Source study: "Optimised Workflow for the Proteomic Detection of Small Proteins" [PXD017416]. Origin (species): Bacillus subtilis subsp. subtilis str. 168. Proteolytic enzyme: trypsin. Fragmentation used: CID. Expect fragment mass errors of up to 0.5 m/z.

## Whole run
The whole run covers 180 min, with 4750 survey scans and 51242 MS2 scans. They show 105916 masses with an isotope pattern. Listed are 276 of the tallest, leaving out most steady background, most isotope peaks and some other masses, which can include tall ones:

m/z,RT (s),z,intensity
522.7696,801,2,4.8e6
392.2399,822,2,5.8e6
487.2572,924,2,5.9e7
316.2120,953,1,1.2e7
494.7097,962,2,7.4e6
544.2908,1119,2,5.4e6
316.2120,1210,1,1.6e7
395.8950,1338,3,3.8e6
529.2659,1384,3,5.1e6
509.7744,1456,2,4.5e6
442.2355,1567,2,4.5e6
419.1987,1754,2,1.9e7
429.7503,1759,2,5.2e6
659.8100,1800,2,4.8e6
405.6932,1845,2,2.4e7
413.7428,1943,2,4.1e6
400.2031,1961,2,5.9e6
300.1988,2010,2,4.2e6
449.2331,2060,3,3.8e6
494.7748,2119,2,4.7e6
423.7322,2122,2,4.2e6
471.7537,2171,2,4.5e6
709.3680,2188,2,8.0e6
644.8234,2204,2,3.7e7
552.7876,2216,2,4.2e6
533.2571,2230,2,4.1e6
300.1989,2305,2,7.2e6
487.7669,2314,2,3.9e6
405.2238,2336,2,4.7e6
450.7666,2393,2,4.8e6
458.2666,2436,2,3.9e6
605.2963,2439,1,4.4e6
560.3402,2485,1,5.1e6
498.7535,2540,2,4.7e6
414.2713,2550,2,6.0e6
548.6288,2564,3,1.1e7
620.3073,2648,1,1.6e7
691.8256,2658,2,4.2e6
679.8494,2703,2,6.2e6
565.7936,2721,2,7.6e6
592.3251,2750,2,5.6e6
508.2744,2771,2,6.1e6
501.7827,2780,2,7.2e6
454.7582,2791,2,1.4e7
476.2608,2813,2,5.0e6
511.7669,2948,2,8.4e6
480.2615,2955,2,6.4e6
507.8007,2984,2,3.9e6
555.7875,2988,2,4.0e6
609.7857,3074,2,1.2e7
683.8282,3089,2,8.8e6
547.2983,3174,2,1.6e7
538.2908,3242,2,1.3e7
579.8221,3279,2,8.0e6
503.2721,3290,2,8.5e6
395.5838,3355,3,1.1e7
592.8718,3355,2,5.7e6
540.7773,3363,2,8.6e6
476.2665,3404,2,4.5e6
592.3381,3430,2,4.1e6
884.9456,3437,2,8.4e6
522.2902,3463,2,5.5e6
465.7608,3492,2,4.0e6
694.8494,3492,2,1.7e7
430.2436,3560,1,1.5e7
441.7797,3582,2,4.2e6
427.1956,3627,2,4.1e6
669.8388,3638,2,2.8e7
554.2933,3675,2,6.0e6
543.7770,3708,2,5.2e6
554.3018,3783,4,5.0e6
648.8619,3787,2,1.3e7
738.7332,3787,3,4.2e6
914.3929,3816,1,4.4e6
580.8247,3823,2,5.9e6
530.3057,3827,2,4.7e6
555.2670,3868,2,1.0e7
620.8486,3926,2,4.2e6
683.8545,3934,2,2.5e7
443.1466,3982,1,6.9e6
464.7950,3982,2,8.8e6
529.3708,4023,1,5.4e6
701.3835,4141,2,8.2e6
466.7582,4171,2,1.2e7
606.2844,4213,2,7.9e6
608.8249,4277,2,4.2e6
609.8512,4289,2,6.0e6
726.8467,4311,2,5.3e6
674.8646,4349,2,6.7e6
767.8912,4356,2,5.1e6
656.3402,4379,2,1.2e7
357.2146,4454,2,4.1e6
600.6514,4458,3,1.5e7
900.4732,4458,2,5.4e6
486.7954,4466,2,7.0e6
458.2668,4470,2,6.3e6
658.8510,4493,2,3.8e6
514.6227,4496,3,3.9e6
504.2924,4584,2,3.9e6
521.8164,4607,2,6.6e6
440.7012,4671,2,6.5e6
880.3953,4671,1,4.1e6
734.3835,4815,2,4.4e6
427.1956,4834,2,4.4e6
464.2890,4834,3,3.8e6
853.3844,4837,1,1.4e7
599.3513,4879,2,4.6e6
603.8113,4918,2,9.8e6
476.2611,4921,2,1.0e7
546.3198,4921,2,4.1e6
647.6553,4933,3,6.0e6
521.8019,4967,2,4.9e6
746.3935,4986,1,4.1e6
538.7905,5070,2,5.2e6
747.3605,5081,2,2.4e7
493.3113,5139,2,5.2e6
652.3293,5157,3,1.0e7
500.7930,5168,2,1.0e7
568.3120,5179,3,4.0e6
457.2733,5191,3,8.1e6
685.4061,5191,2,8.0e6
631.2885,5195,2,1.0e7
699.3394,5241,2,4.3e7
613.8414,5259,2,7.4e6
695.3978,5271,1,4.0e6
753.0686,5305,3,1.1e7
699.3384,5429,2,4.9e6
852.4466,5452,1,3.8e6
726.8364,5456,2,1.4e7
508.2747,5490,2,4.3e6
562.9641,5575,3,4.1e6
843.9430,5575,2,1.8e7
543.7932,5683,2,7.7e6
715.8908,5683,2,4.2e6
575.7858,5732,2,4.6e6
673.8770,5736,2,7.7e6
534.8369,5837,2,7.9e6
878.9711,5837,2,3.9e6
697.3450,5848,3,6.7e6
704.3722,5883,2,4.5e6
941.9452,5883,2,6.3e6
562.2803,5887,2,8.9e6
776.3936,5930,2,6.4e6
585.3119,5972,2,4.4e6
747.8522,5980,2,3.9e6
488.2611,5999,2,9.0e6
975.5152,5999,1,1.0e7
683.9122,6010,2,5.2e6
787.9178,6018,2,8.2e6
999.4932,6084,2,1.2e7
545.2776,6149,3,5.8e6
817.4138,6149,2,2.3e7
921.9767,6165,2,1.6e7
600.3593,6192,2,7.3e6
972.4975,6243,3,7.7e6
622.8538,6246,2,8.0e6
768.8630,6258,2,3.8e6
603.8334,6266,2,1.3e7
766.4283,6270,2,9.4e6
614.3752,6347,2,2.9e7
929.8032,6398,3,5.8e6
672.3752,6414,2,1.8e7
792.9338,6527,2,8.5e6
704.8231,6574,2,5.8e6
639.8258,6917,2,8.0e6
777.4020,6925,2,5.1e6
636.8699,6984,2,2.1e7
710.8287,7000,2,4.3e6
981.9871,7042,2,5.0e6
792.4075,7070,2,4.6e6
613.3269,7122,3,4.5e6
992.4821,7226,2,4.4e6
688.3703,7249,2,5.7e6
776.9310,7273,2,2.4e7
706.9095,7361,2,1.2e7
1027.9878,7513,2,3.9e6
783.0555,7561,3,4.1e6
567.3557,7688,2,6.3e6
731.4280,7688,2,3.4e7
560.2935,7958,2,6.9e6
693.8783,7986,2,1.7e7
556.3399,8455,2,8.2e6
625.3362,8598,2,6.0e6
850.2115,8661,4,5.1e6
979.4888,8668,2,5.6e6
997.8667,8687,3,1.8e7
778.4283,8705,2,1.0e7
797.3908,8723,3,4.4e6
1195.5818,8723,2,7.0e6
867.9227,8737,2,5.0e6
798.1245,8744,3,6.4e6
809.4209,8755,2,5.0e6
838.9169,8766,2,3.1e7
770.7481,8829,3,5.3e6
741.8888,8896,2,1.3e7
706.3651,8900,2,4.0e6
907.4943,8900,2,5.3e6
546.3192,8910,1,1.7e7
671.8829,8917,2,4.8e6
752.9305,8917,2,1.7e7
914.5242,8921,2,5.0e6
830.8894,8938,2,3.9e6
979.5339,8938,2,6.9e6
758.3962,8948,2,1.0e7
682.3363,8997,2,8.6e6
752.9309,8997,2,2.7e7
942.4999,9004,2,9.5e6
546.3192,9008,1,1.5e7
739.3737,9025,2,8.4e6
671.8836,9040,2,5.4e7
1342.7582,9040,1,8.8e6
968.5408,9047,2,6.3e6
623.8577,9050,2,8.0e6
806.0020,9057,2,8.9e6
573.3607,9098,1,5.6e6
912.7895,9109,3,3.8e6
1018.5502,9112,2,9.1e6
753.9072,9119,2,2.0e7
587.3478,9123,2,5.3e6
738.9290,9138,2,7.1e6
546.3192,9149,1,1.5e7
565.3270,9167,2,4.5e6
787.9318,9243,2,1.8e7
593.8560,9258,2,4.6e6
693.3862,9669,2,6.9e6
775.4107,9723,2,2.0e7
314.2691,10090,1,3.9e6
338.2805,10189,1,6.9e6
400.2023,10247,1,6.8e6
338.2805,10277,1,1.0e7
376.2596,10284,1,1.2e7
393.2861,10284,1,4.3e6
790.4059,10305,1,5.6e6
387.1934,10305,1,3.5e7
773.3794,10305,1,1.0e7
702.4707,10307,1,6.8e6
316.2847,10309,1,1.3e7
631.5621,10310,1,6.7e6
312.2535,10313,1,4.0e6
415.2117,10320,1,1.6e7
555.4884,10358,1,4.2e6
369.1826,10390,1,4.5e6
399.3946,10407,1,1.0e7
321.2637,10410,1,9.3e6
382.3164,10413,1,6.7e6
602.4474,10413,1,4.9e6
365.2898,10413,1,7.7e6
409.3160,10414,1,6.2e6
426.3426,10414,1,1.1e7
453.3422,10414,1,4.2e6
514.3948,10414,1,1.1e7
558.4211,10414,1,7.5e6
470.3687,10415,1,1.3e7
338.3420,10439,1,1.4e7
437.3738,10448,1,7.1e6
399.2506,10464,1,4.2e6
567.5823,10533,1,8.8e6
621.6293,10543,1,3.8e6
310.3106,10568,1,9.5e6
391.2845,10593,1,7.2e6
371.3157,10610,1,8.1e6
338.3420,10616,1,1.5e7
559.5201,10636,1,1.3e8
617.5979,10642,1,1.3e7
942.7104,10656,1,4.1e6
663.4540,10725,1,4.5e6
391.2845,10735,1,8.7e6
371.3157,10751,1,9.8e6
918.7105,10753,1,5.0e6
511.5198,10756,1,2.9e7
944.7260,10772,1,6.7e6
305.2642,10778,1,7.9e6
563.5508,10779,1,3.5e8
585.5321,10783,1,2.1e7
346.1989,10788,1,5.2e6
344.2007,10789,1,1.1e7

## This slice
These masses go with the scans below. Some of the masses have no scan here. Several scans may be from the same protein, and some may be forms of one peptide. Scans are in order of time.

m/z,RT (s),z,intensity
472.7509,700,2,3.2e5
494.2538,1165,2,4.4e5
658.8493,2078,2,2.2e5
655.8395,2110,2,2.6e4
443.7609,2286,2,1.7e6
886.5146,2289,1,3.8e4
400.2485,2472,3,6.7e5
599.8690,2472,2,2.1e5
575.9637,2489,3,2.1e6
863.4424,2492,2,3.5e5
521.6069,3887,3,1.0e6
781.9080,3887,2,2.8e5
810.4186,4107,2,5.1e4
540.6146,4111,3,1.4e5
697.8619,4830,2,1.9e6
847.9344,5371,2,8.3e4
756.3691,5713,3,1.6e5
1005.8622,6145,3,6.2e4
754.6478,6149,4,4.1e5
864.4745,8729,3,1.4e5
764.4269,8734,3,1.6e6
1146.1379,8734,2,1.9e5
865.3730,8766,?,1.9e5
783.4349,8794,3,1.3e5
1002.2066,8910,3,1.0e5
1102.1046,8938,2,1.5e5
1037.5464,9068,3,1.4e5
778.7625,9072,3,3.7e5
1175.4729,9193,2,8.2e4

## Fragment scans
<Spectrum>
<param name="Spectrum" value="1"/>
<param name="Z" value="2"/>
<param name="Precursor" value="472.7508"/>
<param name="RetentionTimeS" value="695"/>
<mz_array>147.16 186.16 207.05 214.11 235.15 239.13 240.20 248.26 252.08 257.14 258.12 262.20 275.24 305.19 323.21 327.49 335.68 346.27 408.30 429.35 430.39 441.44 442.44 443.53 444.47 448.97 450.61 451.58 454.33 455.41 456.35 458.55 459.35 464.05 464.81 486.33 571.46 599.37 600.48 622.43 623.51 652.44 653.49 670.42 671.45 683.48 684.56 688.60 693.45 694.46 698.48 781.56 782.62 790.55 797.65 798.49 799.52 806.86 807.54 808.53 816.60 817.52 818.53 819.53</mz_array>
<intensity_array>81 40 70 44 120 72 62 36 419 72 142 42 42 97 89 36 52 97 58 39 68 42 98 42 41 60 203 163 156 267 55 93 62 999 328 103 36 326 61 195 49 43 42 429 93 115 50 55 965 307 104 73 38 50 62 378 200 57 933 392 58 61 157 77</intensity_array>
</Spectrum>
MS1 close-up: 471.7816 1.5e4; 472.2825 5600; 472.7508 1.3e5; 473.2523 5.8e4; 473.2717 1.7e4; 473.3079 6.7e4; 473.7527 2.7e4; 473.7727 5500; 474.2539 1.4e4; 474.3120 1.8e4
Interpreted peaks: 147.16 y1 +K; 275.24 y2 +Q; 346.27 y3 +A; 622.43 y5 +YL; 693.45 y6 +A; 807.54 y7 +N; 252.08 b2 +HN; 323.21 b3 +A; 486.33 b4 +Y; 599.37 b5 +L; 670.42 b6 +A; 798.49 b7 +Q; 257.14 y2-H2O; 258.12 y2-NH3; 790.55 y7-NH3; 235.15 b2-NH3; 305.19 b3-H2O; 652.44 b6-H2O; 464.05 parent-H2O++; 600.48 b5 isotope; 623.51 y5 isotope; 671.45 b6 isotope; 694.46 y6 isotope; 799.52 b7 isotope; 808.53 y7 isotope
Match: HNAYLAQK, very high
From: Phosphoenolpyruvate-protein phosphotransferase (ptsI, P08838)

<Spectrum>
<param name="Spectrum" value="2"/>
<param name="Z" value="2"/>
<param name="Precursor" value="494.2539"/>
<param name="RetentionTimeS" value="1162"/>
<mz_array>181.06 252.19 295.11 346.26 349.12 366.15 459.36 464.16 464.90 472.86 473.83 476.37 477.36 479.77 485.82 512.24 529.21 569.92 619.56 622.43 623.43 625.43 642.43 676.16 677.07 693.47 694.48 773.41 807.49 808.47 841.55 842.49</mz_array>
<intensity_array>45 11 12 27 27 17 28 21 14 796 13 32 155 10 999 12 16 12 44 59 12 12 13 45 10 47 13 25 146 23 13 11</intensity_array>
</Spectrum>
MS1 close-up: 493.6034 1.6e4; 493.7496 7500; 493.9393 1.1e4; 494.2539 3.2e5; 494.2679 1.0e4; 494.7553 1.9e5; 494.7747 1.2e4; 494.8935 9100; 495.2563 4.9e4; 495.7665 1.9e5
Compared with scan 1, this peptide measures about 43.01 Da heavier. Recurring here: scan 1's y3, y5, y6 and y7.
Interpreted peaks: 346.26 y3 +AQK; 459.36 y4 +L; 622.43 y5 +Y; 693.47 y6 +A; 807.49 y7 +N; 181.06 b1 +[Carbamyl]-H; 349.12 b3-NH3; 623.43 y5 isotope; 694.48 y6 isotope; 808.47 y7 isotope
Match: [Carbamyl]-HNAYLAQK, high
From: Phosphoenolpyruvate-protein phosphotransferase (ptsI, P08838)

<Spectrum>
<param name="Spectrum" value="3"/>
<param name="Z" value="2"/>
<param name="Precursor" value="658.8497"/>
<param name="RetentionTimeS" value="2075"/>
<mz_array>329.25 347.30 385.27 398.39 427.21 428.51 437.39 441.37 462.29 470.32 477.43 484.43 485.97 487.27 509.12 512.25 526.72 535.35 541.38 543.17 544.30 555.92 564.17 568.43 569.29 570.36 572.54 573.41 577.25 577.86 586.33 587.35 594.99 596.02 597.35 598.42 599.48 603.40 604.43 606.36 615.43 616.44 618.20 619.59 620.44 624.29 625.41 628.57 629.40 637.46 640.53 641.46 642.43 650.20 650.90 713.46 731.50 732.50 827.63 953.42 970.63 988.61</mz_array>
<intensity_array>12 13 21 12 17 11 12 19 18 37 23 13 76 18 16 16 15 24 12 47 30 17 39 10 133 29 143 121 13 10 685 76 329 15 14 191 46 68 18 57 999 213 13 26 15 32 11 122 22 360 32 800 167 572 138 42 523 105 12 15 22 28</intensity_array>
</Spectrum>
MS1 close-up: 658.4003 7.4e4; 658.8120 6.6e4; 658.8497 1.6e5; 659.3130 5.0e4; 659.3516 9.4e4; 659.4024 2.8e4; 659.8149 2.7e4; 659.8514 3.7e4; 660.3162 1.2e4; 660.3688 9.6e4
Interpreted peaks: 731.50 y6; 988.61 y9 +AAD; 586.33 b5; 713.46 y6-H2O; 569.29 b5-NH3; 650.20 parent-H2O++; 570.36 b5-NH3 isotope; 587.35 b5 isotope; 732.50 y6 isotope
Match: [Carbamyl]-ERAADIRDVTK, very low
From: Phosphoenolpyruvate-protein phosphotransferase (ptsI, P08838), if the peptide is right

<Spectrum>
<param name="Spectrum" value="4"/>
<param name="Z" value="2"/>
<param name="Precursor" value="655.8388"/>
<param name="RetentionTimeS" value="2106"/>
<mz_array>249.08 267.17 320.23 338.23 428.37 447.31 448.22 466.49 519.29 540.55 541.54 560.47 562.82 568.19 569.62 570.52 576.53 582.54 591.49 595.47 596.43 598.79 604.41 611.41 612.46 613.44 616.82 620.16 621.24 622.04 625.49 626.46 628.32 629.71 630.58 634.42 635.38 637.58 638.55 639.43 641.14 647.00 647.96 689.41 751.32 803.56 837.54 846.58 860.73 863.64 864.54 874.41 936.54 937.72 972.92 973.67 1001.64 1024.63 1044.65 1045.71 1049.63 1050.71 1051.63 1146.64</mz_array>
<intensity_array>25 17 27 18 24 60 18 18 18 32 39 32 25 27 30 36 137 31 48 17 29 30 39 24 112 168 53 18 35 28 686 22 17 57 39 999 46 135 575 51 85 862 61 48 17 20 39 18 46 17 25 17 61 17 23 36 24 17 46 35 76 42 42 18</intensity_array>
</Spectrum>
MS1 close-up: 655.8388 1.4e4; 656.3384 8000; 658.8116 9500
Interpreted peaks: 447.31 y4; 560.47 y5 +L; 689.41 y6 +E; 973.67 y8 +LK[Carbamyl]; 1044.65 y9 +A; 591.49 y10++ +H; 267.17 b2 +EH; 338.23 b3 +A; 864.54 b7; 1049.63 b9 +GQ; 249.08 b2-H2O; 320.23 b3-H2O; 604.41 b5-H2O; 1146.64 b10-H2O; 647.00 parent-H2O++; 448.22 y4 isotope; 1045.71 y9 isotope; 1050.71 b9 isotope
Match: EHALK[Carbamyl]ELGQDK, moderate
From: Phosphoenolpyruvate-protein phosphotransferase (ptsI, P08838), if the peptide is right

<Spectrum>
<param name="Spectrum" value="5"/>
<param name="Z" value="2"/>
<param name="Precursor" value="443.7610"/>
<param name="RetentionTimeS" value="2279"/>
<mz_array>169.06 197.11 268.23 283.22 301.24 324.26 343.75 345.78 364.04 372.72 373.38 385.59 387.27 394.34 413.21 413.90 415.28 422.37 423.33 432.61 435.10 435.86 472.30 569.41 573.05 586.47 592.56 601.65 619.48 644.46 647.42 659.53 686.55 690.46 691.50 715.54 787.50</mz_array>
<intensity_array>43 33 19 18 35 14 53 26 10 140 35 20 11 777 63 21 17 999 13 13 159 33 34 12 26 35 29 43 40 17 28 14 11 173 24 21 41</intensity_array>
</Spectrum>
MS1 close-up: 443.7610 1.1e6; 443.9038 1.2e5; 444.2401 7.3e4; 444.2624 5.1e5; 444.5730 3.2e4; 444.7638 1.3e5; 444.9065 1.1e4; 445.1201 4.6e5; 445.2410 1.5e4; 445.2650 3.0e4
Interpreted peaks: 301.24 y3 +PGK; 472.30 y4 +K[Carbamyl]; 619.48 y5 +F; 690.46 y6 +A; 345.78 y6++; 787.50 y7 +P; 394.34 y7++; 197.11 b2 +VP; 268.23 b3 +A; 415.28 b4 +F; 586.47 b5 +K[Carbamyl]; 435.10 parent-H2O++; 691.50 y6 isotope
Match: VPAFK[Carbamyl]PGK, high
From: DNA-binding protein HU 1 (hbs, P08821)

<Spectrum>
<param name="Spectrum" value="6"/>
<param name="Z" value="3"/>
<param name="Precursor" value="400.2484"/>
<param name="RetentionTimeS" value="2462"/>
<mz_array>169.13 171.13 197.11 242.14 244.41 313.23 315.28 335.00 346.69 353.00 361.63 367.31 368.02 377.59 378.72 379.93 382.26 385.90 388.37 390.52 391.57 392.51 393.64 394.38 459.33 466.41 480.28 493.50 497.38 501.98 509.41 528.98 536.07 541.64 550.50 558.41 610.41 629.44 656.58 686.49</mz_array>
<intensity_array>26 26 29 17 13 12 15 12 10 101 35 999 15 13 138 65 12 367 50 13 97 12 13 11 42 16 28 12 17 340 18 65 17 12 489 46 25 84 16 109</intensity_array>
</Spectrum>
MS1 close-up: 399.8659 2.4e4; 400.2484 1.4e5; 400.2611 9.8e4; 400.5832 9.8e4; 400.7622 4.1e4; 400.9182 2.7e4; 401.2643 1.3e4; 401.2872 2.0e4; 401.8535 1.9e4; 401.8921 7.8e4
Compared with scan 5, the neutral mass is about 312.22 Da heavier. Recurring here: scan 5's b2. Moved by the same mass, divided by the ion's charge: scan 5's y6++ to 501.98 (y9++ here), y7++ to 550.50 (y10++ here).
Interpreted peaks: 459.33 y4; 501.98 y9++; 550.50 y10++ +P; 367.31 y10+++; 197.11 b2 +VP; 169.13 a2
Match: VPAFK[Carbamyl]PGKALK, low; VPAFKPGK[Carbamyl]ALK, very low
These differ only in where the modification sits.
From: DNA-binding protein HU 1 (hbs, P08821), if the peptide is right

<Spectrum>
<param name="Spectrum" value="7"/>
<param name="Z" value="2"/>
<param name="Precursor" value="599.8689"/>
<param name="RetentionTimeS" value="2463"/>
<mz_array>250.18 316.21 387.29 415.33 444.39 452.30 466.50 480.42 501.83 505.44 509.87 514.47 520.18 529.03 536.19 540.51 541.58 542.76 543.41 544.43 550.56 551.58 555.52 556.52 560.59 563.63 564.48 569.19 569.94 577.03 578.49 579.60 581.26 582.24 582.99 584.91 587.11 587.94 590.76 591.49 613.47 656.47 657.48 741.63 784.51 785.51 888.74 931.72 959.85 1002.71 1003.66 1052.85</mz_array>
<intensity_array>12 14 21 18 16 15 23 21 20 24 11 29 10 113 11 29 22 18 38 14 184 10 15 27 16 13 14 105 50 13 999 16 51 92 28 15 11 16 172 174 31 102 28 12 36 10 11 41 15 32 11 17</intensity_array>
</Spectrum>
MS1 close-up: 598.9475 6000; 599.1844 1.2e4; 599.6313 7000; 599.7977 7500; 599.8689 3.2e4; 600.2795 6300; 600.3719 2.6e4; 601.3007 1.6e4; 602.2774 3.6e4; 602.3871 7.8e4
Compared with scan 5, this peptide measures about 312.22 Da heavier. Moved by the same mass, divided by the ion's charge: that scan's y4 to 784.51 (y7 here), y5 to 931.72 (y8 here), y6 to 1002.71 (y9 here), y7++ to 550.56 (y10++ here).
Interpreted peaks: 656.47 y6; 784.51 y7 +K; 931.72 y8 +F; 466.50 y8++; 1002.71 y9 +A; 550.56 y10++ +P; 543.41 b5; 387.29 a4; 590.76 parent-H2O++; 544.43 b5 isotope; 657.48 y6 isotope; 785.51 y7 isotope; 1003.66 y9 isotope
Match: VPAFKPGK[Carbamyl]ALK, low; VPAFKPGKALK[Carbamyl], very low
These differ only in where the modification sits.
From: DNA-binding protein HU 1 (hbs, P08821)

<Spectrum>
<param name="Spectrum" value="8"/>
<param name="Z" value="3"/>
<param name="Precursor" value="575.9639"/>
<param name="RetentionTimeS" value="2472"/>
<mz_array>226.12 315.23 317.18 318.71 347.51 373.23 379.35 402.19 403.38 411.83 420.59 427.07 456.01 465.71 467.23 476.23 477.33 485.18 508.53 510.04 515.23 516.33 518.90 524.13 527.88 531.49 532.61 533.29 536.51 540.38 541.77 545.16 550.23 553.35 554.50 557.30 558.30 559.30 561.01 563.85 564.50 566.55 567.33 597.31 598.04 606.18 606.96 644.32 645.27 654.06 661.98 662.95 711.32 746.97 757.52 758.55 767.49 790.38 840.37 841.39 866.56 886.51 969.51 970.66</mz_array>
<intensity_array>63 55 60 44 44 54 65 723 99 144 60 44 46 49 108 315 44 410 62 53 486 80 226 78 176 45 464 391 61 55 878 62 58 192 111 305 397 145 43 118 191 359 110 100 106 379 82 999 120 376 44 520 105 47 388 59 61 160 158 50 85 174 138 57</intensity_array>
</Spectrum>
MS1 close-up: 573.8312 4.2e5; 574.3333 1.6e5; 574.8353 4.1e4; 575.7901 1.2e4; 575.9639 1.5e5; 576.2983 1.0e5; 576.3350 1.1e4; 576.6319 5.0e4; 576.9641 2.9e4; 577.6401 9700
Interpreted peaks: 402.19 y4; 515.23 y5 +I; 644.32 y6 +E; 757.52 y7 +I; 379.35 y7++; 886.51 y8 +E; 508.53 y9++ +E; 557.30 y15+++; 553.35 b5; 840.37 b8 +TGE; 420.59 b8++; 969.51 b9 +E; 485.18 b9++; 541.77 b10++ +I; 606.18 b11++ +E; 662.95 b12++ +I; 746.97 b14++ +PA; 790.38 b15++ +S; 527.88 y10-H2O++; 411.83 b8-H2O++; 476.23 b9-H2O++; 597.31 b11-H2O++; 711.32 b7 or b13++; 403.38 y4 isotope; 516.33 y5 isotope; 645.27 y6 isotope; 758.55 y7 isotope; 841.39 b8 isotope; 970.66 b9 isotope
Match: GRNPQTGEEIEIPASK, very high
From: DNA-binding protein HU 1 (hbs, P08821)

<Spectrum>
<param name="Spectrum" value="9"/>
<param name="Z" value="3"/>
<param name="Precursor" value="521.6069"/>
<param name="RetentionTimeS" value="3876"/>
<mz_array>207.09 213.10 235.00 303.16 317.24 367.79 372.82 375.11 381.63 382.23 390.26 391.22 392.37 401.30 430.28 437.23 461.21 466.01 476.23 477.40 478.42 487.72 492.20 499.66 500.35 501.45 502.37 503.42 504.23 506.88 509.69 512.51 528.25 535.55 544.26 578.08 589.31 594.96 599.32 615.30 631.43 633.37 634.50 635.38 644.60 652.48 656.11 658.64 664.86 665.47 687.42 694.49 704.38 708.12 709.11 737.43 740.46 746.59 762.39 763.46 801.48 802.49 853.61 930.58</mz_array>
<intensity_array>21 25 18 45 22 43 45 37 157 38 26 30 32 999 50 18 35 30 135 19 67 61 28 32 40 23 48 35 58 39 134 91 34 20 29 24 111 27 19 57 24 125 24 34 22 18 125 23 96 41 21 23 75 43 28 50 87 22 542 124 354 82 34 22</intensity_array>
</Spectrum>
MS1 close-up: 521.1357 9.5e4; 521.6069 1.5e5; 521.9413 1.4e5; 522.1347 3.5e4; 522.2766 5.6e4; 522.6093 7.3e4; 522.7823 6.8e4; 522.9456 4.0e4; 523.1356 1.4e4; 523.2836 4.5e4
Interpreted peaks: 476.23 y4; 589.31 y5 +L; 704.38 y6 +D; 801.48 y7 +P; 401.30 y7++; 930.58 y8 +E; 664.86 y11++ +RLE; 391.22 b3 +AYR; 504.23 b4 +L; 633.37 b5 +E; 762.39 b6 +E; 381.63 b6++; 430.28 b7++ +P; 487.72 b8++ +D; 544.26 b9++ +L; 594.96 b10++ +T; 656.11 y11-H2O++; 615.30 b5-H2O; 207.09 a2; 477.40 y4 isotope; 634.50 b5 isotope; 763.46 b6 isotope; 802.49 y7 isotope
Match: AYRLEEPDLTVEK, very high
From: Phosphoenolpyruvate-protein phosphotransferase (ptsI, P08838)

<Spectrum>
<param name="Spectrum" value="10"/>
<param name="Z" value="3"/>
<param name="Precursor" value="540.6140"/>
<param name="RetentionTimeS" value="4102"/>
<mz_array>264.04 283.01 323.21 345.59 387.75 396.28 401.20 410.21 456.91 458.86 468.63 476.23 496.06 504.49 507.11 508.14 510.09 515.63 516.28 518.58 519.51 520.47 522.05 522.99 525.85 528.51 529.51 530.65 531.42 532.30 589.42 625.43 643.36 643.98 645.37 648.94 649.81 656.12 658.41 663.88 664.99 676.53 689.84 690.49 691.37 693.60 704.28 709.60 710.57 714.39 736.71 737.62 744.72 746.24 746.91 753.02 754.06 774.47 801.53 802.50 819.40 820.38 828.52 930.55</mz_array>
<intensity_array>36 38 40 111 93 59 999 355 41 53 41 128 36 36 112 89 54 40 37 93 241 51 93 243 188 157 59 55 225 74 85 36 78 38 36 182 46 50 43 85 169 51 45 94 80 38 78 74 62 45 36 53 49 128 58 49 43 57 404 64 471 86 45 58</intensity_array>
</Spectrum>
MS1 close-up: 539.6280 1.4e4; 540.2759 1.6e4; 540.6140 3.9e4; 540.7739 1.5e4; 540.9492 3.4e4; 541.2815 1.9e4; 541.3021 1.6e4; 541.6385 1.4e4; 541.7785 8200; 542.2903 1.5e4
Compared with scan 9, this peptide measures about 57.02 Da heavier. The peaks in common include that scan's y4, y5, y6, y7, y7++, y8 and y11++. Moved by the same mass, divided by the ion's charge: scan 9's b5 to 690.49, b6 to 819.40, b6++ to 410.21, b7++ to 458.86, b8++ to 516.28.
Interpreted peaks: 476.23 y4; 589.42 y5 +L; 704.28 y6 +D; 801.53 y7 +P; 401.20 y7++; 930.55 y8 +E; 664.99 y11++ +RLE; 746.24 y12++ +Y; 690.49 b5; 345.59 b5++; 819.40 b6 +E; 410.21 b6++; 458.86 b7++ +P; 516.28 b8++ +D; 663.88 b11-H2O++; 802.50 y7 isotope; 820.38 b6 isotope
Match: [Carbamidomethyl]-AYRLEEPDLTVEK, moderate
From: Phosphoenolpyruvate-protein phosphotransferase (ptsI, P08838), if the peptide is right

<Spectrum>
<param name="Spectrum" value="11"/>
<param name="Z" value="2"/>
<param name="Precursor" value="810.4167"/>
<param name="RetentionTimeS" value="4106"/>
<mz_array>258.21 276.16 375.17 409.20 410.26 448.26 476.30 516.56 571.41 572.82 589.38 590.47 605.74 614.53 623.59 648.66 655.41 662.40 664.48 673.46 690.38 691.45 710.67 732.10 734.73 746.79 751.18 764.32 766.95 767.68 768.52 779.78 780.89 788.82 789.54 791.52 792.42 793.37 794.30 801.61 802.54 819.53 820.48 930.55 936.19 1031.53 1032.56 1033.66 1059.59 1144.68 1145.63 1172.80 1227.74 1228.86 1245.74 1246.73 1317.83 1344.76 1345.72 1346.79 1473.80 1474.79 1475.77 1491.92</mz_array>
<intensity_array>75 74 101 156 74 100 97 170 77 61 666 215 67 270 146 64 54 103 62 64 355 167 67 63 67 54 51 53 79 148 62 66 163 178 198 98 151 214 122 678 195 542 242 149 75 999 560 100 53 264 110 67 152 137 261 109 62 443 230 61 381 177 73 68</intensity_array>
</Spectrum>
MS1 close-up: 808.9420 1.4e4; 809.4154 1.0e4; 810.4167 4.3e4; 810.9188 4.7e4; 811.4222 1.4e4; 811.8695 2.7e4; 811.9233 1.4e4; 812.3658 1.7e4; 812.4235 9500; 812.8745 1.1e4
Relative to scan 9, the neutral mass is about 57.02 Da heavier. Recurring here: scan 9's y4, y5 and y8. Shifted by that mass, divided by the ion's charge: that scan's b3 to 448.26, b5 to 690.38, b6 to 819.53, b8++ to 516.56, b9++ to 572.82.
Interpreted peaks: 276.16 y2 +EK; 375.17 y3 +V; 476.30 y4 +T; 589.38 y5 +L; 930.55 y8 +EPD; 1059.59 y9 +E; 1172.80 y10 +L; 1491.92 y12 +YR; 448.26 b3 +[Carbamidomethyl]-AYR; 690.38 b5 +LE; 819.53 b6 +E; 1031.53 b8 +PD; 516.56 b8++; 1144.68 b9 +L; 572.82 b9++; 1245.74 b10 +T; 623.59 b10++; 1344.76 b11 +V; 1473.80 b12 +E; 258.21 y2-H2O; 571.41 y5-H2O; 673.46 b5-NH3; 1227.74 b10-H2O; 662.40 a5; 791.52 a6; 590.47 y5 isotope; 691.45 b5 isotope; 820.48 b6 isotope; 1032.56 b8 isotope; 1145.63 b9 isotope; 1228.86 b10-H2O isotope; 1246.73 b10 isotope; 1345.72 b11 isotope
Match: [Carbamidomethyl]-AYRLEEPDLTVEK, moderate
From: Phosphoenolpyruvate-protein phosphotransferase (ptsI, P08838), if the peptide is right

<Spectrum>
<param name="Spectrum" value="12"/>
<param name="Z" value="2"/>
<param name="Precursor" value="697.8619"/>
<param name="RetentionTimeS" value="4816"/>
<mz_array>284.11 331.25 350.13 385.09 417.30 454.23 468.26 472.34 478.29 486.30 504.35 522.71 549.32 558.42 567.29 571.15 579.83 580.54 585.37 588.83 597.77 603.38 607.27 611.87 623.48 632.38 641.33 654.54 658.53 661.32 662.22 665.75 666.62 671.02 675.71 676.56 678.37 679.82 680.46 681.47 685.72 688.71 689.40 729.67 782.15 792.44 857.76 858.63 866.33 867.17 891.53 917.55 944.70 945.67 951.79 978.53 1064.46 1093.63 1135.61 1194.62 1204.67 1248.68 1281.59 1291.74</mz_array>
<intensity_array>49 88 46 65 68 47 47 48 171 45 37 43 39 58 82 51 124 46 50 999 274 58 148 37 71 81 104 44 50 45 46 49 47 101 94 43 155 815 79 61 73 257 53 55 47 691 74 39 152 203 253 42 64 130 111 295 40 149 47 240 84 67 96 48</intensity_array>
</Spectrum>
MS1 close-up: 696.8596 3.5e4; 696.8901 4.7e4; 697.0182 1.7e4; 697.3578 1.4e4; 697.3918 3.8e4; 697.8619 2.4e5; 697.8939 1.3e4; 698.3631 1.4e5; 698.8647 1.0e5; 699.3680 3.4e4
Interpreted peaks: 331.25 y3 +ALK; 478.29 y4 +F; 607.27 y5 +E; 678.37 y6 +A; 792.44 y7 +N; 891.53 y8 +V; 978.53 y9 +S; 1093.63 y10 +D; 1194.62 y11 +T; 597.77 y11++; 1281.59 y12 +S; 641.33 y12++; 417.30 b4; 504.35 b5 +S; 603.38 b6 +V; 917.55 b9 +NAE; 1064.46 b10 +F; 1135.61 b11 +A; 1248.68 b12 +L; 661.32 y6-NH3; 588.83 y11-H2O++; 632.38 y12-H2O++; 284.11 b3-H2O; 486.30 b5-H2O; 585.37 b6-H2O; 688.71 parent-H2O++
Match: ISTDSVNAEFALK, very high
From: Phosphoenolpyruvate-protein phosphotransferase (ptsI, P08838)

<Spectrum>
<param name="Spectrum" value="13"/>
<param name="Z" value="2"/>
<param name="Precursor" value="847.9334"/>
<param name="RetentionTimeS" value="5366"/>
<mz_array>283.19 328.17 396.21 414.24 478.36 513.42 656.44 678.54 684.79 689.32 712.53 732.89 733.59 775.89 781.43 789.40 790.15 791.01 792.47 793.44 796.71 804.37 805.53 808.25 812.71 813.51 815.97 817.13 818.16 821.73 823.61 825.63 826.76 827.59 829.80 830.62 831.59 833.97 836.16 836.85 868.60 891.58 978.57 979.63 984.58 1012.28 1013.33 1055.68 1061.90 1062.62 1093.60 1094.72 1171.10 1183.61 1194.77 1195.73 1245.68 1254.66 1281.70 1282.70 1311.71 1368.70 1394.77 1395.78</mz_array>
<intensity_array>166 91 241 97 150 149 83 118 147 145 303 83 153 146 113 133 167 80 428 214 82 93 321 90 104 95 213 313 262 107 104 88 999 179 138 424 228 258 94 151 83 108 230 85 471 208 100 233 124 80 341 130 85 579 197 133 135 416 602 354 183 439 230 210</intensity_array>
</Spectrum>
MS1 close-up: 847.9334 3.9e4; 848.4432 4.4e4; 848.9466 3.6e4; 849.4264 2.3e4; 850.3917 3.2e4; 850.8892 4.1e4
Against scan 12, the neutral mass is about 300.14 Da heavier. Shared peaks include scan 12's y4, y6, y7, y8, y9, y10, y11 and y12. Moved by the same mass: that scan's b5 to 804.37 (b7 here).
Interpreted peaks: 478.36 y4; 678.54 y6 +AE; 792.47 y7 +N; 891.58 y8 +V; 978.57 y9 +S; 1093.60 y10 +D; 1194.77 y11 +T; 1281.70 y12 +S; 1394.77 y13 +I; 414.24 b3 +[Carbamyl]-EKI; 804.37 b7; 283.19 b2-H2O; 396.21 b3-H2O; 793.44 y7 isotope; 979.63 y9 isotope; 1094.72 y10 isotope; 1195.73 y11 isotope; 1282.70 y12 isotope; 1395.78 y13 isotope
Match: [Carbamyl]-EKISTDSVNAEFALK, moderate
From: Phosphoenolpyruvate-protein phosphotransferase (ptsI, P08838), if the peptide is right

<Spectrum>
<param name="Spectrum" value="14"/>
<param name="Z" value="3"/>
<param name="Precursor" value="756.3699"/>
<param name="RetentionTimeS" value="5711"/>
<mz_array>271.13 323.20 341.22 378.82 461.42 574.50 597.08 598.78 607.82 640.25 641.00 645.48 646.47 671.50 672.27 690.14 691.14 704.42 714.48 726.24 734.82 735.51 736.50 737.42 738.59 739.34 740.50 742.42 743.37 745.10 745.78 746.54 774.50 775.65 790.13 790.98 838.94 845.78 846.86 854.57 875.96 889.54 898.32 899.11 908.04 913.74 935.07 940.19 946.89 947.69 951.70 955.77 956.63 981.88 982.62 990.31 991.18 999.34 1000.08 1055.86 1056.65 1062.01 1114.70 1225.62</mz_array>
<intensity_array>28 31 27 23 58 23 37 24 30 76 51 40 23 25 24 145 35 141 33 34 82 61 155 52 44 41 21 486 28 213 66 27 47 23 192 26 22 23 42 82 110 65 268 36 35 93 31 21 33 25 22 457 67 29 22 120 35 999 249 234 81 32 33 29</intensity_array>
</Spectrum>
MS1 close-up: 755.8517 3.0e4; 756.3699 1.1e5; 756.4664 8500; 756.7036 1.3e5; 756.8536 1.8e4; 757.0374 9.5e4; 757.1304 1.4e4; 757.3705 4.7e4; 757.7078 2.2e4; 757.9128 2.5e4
Interpreted peaks: 461.42 y4; 574.50 y5 +I; 645.48 y6 +A; 774.50 y7 +E; 597.08 y10++ +RFD; 790.13 y14++; 854.57 y15++ +E; 898.32 y16++ +S; 955.77 y17++ +D; 999.34 y18++ +S; 1055.86 y19++ +I; 704.42 y19+++; 271.13 b2 +[Carbamyl]-NI; 990.31 y18-H2O++; 341.22 b3-NH3; 742.42 b7-H2O; 690.14 y12++ or b12++; 775.65 y7 isotope
Match: [Carbamyl]-NISDSEAEVSRFDEAIARSK, high
From: Phosphoenolpyruvate-protein phosphotransferase (ptsI, P08838)

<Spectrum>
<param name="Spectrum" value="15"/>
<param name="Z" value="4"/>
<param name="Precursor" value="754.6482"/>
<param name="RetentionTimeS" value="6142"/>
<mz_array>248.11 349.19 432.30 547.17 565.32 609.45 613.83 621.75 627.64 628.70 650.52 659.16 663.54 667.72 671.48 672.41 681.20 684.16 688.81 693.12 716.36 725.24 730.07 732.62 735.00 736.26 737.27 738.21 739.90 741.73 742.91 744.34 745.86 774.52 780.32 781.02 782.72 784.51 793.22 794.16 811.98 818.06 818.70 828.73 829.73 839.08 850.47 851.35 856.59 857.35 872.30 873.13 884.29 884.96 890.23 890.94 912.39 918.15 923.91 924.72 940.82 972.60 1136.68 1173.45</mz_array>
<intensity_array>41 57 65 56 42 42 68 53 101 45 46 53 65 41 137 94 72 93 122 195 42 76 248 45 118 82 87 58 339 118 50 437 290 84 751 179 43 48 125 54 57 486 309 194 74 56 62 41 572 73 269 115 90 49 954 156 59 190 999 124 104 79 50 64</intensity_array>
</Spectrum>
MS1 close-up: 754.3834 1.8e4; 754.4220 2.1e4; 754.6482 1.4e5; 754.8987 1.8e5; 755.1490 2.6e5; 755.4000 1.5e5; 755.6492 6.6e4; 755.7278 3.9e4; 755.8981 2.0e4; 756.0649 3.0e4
Interpreted peaks: 671.48 y7; 784.51 y8 +I; 793.22 y15++; 828.73 y16++ +A; 872.30 y17++ +S; 940.82 y18++ +H; 627.64 y18+++; 780.32 y23+++; 818.06 y24+++ +I; 856.59 y25+++ +D; 890.23 y26+++ +T; 349.19 b3 +[Carbamyl]-GFT; 565.32 b5 +TD; 1136.68 b11; 716.36 b14++ +HSA; 736.26 y14++ or y21-H2O+++; 923.91 y27+++ or b27+++
Match: [Carbamyl]-GFTTDIGGRTSHSAIMARSLEIPAVVGTK, high
From: Phosphoenolpyruvate-protein phosphotransferase (ptsI, P08838)

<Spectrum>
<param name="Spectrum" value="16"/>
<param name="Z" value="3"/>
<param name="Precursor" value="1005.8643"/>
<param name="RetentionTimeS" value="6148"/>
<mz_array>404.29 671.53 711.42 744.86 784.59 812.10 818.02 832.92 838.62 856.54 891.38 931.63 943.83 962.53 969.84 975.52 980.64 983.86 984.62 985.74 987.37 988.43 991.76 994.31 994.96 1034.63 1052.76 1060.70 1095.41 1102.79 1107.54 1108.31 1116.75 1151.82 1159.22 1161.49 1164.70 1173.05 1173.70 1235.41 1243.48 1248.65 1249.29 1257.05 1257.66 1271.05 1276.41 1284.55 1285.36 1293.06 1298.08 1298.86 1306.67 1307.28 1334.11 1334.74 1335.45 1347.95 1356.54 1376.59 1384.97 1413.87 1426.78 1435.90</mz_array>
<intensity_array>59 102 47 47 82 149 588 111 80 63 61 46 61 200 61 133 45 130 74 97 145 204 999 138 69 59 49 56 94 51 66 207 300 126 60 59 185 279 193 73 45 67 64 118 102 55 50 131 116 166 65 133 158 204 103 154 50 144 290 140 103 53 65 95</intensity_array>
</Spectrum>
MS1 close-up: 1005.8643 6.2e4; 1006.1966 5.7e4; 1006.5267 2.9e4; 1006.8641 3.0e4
Interpreted peaks: 404.29 y4; 671.53 y7 +PAV; 784.59 y8 +I; 983.86 y19++; 1034.63 y20++ +T; 818.02 y24+++; 1334.11 y26++ +TD; 1116.75 b21++; 1173.05 b22++ +I; 1257.05 b24++ +PA; 1306.67 b25++ +V; 1356.54 b26++ +V; 1107.54 b21-H2O++; 1384.97 y27++ or b27++
Match: [Carbamyl]-GFTTDIGGRTSHSAIMARSLEIPAVVGTK, very low
From: Phosphoenolpyruvate-protein phosphotransferase (ptsI, P08838), if the peptide is right

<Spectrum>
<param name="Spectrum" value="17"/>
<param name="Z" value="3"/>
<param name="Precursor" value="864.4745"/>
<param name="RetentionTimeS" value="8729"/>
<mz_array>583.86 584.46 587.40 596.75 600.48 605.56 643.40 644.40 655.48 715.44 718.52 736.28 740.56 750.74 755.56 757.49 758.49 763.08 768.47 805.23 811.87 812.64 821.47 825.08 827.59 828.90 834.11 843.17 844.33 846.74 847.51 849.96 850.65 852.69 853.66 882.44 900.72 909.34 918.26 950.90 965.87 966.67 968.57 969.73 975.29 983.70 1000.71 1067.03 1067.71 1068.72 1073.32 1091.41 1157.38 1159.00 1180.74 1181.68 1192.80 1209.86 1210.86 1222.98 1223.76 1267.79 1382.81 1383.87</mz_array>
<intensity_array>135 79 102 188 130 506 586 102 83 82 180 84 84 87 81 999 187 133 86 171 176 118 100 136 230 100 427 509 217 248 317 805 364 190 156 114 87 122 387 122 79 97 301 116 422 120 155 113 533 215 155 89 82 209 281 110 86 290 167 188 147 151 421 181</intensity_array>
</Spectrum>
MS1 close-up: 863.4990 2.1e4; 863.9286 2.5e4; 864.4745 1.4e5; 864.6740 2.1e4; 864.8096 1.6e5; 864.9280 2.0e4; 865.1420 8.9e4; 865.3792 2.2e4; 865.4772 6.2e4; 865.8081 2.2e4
Interpreted peaks: 643.40 y5; 757.49 y6 +N; 983.70 y8 +LL; 1209.86 y10 +PE; 763.08 y13++ +LSD; 968.57 b9; 1067.71 b10 +V; 1180.74 b11 +L; 1267.79 b12 +S; 1382.81 b13 +D; 805.23 b15++ +PE; 918.26 b17++ +LL; 975.29 b18++ +N; 1159.00 b21++ +PVK[Carbamyl]; 587.40 b6-H2O; 605.56 y10++ or b6; 740.56 b14++ or y6-NH3; 1073.32 y19++ or b20++; 644.40 y5 isotope; 758.49 y6 isotope; 969.73 b9 isotope; 1068.72 b10 isotope; 1181.68 b11 isotope; 1210.86 y10 isotope; 1383.87 b13 isotope
Match: ADIFSAHLLVLSDPELLNPVK[Carbamyl]EK, high
From: Phosphoenolpyruvate-protein phosphotransferase (ptsI, P08838)

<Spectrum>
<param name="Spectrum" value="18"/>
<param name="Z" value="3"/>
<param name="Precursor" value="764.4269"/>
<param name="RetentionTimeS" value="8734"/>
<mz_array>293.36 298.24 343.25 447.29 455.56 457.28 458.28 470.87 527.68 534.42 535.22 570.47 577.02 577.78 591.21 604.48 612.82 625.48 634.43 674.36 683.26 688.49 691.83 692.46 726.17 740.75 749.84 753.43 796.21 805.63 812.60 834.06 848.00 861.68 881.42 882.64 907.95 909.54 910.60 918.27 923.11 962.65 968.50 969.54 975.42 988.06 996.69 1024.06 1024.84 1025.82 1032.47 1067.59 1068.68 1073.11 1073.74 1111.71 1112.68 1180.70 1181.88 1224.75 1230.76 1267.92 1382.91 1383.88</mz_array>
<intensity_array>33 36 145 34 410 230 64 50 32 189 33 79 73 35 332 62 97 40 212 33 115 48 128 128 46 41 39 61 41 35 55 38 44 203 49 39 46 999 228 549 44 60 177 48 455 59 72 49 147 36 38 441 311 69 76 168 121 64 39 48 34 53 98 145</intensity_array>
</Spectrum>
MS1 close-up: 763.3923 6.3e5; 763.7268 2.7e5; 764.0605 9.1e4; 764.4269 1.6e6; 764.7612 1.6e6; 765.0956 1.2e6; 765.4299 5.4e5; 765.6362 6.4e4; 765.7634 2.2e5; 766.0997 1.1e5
Relative to scan 17, this peptide measures about 300.14 Da lighter. The peaks in common include that scan's b9, b10, b11, b13, b17++ and b18++. Shifted by that mass, divided by the ion's charge: scan 17's y5 to 343.25 (y3 here), y6 to 457.28 (y4 here), y10 to 909.54 (y8 here), y13++ to 612.82 (y11++ here).
Interpreted peaks: 343.25 y3 +PVK; 457.28 y4 +N; 570.47 y5 +L; 812.60 y7 +EL; 909.54 y8 +P; 455.56 y8++; 1024.84 y9 +D; 1111.71 y10 +S; 1224.75 y11 +L; 612.82 y11++; 923.11 y17++; 996.69 y18++ +F; 447.29 b4; 968.50 b9; 1067.59 b10 +V; 1180.70 b11 +L; 591.21 b11++; 634.43 b12++ +S; 1382.91 b13 +D; 691.83 b13++; 861.68 b16++ +PEL; 918.27 b17++ +L; 975.42 b18++ +N; 1073.11 b20++ +PV; 534.42 b10++ or b5; 683.26 y6 or b13-H2O++; 458.28 y4 isotope; 910.60 y8 isotope; 969.54 b9 isotope; 1025.82 y9 isotope; 1068.68 b10 isotope; 1112.68 y10 isotope; 1181.88 b11 isotope
Match: ADIFSAHLLVLSDPELLNPVK, very high
From: Phosphoenolpyruvate-protein phosphotransferase (ptsI, P08838)

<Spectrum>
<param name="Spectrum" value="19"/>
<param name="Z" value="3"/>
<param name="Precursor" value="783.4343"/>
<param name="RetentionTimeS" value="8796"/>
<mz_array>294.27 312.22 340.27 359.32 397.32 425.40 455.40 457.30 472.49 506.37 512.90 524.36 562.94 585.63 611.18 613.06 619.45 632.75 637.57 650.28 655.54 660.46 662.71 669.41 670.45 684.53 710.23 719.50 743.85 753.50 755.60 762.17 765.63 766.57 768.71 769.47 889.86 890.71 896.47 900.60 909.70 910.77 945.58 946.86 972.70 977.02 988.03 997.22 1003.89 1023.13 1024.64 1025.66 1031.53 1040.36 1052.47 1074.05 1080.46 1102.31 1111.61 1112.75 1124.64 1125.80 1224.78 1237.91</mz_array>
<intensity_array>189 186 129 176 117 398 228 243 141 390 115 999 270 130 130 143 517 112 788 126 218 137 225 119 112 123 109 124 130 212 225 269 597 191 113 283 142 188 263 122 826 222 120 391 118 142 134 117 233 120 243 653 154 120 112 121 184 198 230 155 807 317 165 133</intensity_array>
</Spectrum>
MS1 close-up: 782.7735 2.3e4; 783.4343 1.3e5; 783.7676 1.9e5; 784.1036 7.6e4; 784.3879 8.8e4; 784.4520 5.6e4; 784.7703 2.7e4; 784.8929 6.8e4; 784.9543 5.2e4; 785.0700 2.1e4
Interpreted peaks: 457.30 y4; 909.70 y8; 455.40 y8++; 1024.64 y9 +D; 1111.61 y10 +S; 1224.78 y11 +L; 613.06 y11++; 1025.66 b9; 1124.64 b10 +V; 562.94 b10++; 1237.91 b11 +L; 619.45 b11++; 946.86 b17++; 1003.89 b18++ +N; 1052.47 b19++ +P; 910.77 y8 isotope; 1112.75 y10 isotope; 1125.80 b10 isotope
Match: [Carbamidomethyl]-ADIFSAHLLVLSDPELLNPVK, low; ADIFSAH[Carbamidomethyl]LLVLSDPELLNPVK, very low
These differ only in where the modification sits.
From: Phosphoenolpyruvate-protein phosphotransferase (ptsI, P08838), if the peptide is right

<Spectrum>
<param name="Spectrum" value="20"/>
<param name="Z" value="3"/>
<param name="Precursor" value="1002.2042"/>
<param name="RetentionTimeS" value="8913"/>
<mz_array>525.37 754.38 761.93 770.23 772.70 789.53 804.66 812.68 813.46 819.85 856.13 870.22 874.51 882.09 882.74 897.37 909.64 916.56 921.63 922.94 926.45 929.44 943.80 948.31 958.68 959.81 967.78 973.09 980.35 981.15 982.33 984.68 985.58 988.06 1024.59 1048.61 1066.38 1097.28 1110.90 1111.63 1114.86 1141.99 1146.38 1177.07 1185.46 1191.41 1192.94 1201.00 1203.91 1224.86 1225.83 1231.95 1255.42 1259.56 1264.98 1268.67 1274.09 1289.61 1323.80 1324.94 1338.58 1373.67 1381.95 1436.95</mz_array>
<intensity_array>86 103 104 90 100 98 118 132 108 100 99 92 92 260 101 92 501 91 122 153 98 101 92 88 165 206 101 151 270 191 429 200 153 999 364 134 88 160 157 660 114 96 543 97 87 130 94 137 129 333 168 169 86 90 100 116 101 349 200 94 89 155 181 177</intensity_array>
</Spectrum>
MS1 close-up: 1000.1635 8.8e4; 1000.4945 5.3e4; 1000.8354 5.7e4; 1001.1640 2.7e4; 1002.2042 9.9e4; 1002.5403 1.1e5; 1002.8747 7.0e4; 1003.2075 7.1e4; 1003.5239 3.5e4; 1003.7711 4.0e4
Against scan 18, this peptide measures about 713.33 Da heavier. Recurring here: scan 18's y8, y9, y10 and y11. Moved by the same mass, divided by the ion's charge: that scan's b13++ to 1048.61 (b19++ here).
Interpreted peaks: 909.64 y8; 1024.59 y9 +D; 1111.63 y10 +S; 1224.86 y11 +L; 1323.80 y12 +V; 1436.95 y13 +L; 1110.90 y20++; 1146.38 y21++ +A; 1231.95 y22++ +K[Carbamyl]; 1289.61 y23++ +D; 1381.95 y25++ +GQ; 1048.61 b19++; 1097.28 b20++ +P; 982.33 b18-H2O++; 812.68 y7 or b22+++; 1225.83 y11 isotope; 1324.94 y12 isotope
Match: ELGQDK[Carbamyl]ADIFSAHLLVLSDPELLNPVK, high; [Carbamyl]-ELGQDKADIFSAHLLVLSDPELLNPVK, very low
These differ only in where the modification sits.
From: Phosphoenolpyruvate-protein phosphotransferase (ptsI, P08838)

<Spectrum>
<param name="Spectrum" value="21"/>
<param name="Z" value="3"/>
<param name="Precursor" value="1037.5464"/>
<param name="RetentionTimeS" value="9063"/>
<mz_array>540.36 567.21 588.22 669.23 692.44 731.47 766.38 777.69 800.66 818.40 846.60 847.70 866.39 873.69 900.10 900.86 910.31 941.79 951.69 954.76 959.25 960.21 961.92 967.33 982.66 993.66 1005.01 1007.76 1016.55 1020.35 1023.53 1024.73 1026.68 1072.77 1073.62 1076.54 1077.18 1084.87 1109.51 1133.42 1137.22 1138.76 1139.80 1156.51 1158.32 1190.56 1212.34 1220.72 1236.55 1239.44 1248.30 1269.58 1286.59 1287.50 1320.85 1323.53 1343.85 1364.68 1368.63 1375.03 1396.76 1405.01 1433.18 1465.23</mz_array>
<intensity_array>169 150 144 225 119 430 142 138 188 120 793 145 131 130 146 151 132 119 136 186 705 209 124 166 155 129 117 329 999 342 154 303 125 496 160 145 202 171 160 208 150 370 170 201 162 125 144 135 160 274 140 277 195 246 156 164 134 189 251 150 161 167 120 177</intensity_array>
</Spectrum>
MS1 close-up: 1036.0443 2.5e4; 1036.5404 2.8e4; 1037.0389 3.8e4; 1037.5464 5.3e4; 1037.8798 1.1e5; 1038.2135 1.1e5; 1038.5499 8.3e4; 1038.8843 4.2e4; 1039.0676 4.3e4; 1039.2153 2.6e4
Interpreted peaks: none made
Match: unassigned

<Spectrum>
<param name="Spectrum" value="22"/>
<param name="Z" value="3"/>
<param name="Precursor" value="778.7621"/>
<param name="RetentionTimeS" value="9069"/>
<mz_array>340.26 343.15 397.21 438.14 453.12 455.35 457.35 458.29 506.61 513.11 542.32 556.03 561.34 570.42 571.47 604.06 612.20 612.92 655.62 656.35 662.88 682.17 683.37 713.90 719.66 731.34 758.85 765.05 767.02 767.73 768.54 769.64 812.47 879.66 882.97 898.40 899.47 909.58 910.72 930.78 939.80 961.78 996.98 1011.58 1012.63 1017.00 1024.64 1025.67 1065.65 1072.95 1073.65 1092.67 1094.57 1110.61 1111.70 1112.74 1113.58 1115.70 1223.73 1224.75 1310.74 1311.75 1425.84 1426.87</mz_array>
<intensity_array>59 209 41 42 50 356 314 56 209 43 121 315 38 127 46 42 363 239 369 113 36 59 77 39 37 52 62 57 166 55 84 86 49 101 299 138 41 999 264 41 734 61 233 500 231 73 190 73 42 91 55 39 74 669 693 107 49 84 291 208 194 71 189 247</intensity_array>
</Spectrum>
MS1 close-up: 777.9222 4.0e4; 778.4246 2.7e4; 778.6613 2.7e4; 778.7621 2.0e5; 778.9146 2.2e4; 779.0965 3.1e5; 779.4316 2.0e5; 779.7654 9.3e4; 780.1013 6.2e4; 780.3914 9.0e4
Relative to scan 18, this peptide measures about 43.01 Da heavier. Recurring here: scan 18's y4, y5, y7, y8, y8++, y9 and y10. Moved by the same mass, divided by the ion's charge: scan 18's b9 to 1011.58, b11 to 1223.73, b12++ to 655.62, b13 to 1425.84, b16++ to 882.97.
Interpreted peaks: 457.35 y4; 570.42 y5 +L; 683.37 y6 +L; 812.47 y7 +E; 909.58 y8 +P; 455.35 y8++; 1024.64 y9 +D; 1111.70 y10 +S; 879.66 y16++; 898.40 b8; 1011.58 b9 +L; 506.61 b9++; 556.03 b10++ +V; 1223.73 b11 +L; 1310.74 b12 +S; 655.62 b12++; 1425.84 b13 +D; 882.97 b16++ +PEL; 939.80 b17++ +L; 1092.67 b10-H2O; 343.15 b3 or y3; 996.98 y18++ or b18++; 1110.61 b10 or y20++; 458.29 y4 isotope; 571.47 y5 isotope; 899.47 b8 isotope; 910.72 y8 isotope; 1012.63 b9 isotope; 1025.67 y9 isotope; 1112.74 y10 isotope; 1311.75 b12 isotope
Match: [Carbamyl]-ADIFSAHLLVLSDPELLNPVK, moderate
From: Phosphoenolpyruvate-protein phosphotransferase (ptsI, P08838), if the peptide is right

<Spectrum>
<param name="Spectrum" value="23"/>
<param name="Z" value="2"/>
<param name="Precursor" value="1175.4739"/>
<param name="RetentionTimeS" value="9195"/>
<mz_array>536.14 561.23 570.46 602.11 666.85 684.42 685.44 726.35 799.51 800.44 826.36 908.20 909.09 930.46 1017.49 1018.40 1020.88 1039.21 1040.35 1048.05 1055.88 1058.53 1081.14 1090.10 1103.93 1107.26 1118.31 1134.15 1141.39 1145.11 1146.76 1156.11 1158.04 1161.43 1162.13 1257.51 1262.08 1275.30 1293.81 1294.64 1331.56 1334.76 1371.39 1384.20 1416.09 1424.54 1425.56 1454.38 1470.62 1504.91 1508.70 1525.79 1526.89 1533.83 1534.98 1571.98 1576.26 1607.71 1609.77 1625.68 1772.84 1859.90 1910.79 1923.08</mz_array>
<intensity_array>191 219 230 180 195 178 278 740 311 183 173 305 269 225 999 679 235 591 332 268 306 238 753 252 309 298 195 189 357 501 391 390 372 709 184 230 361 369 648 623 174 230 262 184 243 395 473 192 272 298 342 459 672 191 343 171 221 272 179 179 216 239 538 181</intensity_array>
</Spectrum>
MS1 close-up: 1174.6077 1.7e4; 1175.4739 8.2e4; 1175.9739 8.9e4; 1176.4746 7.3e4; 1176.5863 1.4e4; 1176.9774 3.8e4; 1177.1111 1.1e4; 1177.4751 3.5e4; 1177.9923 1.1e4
Interpreted peaks: 570.46 y4; 684.42 y5 +N; 799.51 y6 +D; 930.46 y7 +M; 1017.49 y8 +S; 1146.76 y9 +E; 1293.81 y10 +F; 1424.54 y11 +M; 1525.79 y12 +T; 1039.21 y17++; 726.35 b6; 1607.71 y13-NH3; 561.23 b5-H2O; 1533.83 b13-H2O; 800.44 y6 isotope; 1018.40 y8 isotope; 1294.64 y10 isotope
Match: [Carbamyl]-ETSSMFVTMFESMDNEYMK, moderate
From: Phosphoenolpyruvate-protein phosphotransferase (ptsI, P08838), if the peptide is right

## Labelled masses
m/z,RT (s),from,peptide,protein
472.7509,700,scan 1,HNAYLAQK,ptsI
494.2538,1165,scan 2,[Carbamyl]-HNAYLAQK,ptsI
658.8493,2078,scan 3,[Carbamyl]-ERAADIRDVTK (only a guess),"ptsI, if the peptide is right"
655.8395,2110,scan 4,EHALK[Carbamyl]ELGQDK (uncertain),"ptsI, if the peptide is right"
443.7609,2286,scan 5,VPAFK[Carbamyl]PGK,hbs
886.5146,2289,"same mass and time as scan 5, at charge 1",VPAFK[Carbamyl]PGK,hbs
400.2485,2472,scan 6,VPAFK[Carbamyl]PGKALK (uncertain),"hbs, if the peptide is right"
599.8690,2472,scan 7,VPAFKPGK[Carbamyl]ALK (site uncertain),hbs
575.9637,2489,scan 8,GRNPQTGEEIEIPASK,hbs
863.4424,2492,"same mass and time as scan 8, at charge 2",GRNPQTGEEIEIPASK,hbs
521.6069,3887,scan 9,AYRLEEPDLTVEK,ptsI
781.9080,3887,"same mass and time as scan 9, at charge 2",AYRLEEPDLTVEK,ptsI
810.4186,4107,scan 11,[Carbamidomethyl]-AYRLEEPDLTVEK (uncertain),"ptsI, if the peptide is right"
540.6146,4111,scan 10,[Carbamidomethyl]-AYRLEEPDLTVEK (uncertain),"ptsI, if the peptide is right"
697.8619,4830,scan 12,ISTDSVNAEFALK,ptsI
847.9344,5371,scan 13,[Carbamyl]-EKISTDSVNAEFALK (uncertain),"ptsI, if the peptide is right"
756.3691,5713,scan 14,[Carbamyl]-NISDSEAEVSRFDEAIARSK,ptsI
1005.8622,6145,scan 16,[Carbamyl]-GFTTDIGGRTSHSAIMARSLEIPAVVGTK (only a guess),"ptsI, if the peptide is right"
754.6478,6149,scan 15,[Carbamyl]-GFTTDIGGRTSHSAIMARSLEIPAVVGTK,ptsI
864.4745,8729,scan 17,ADIFSAHLLVLSDPELLNPVK[Carbamyl]EK,ptsI
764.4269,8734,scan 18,ADIFSAHLLVLSDPELLNPVK,ptsI
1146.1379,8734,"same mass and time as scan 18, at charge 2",ADIFSAHLLVLSDPELLNPVK,ptsI
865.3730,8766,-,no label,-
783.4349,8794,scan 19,[Carbamidomethyl]-ADIFSAHLLVLSDPELLNPVK (only a guess),"ptsI, if the peptide is right"
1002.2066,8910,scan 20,ELGQDK[Carbamyl]ADIFSAHLLVLSDPELLNPVK (site uncertain),ptsI
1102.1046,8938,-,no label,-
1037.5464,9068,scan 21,no label,-
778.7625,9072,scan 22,[Carbamyl]-ADIFSAHLLVLSDPELLNPVK (uncertain),"ptsI, if the peptide is right"
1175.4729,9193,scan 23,[Carbamyl]-ETSSMFVTMFESMDNEYMK (uncertain),"ptsI, if the peptide is right"

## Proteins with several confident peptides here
- Scans 1, 2, 9, 12, 14, 15, 17, 18 and 20: 8 peptides of Phosphoenolpyruvate-protein phosphotransferase (ptsI, P08838). These scans cover residues 18-30, 32-51, 64-105, 178-206 and 243-250 of its 570 residues. Scans 3, 4, 10, 11, 13, 16, 19, 22 and 23 may belong here too.
- Scans 5, 7 and 8: 3 peptides of DNA-binding protein HU 1 (hbs, P08821). These scans cover residues 60-86 of its 92 residues. Scan 6 may belong here too.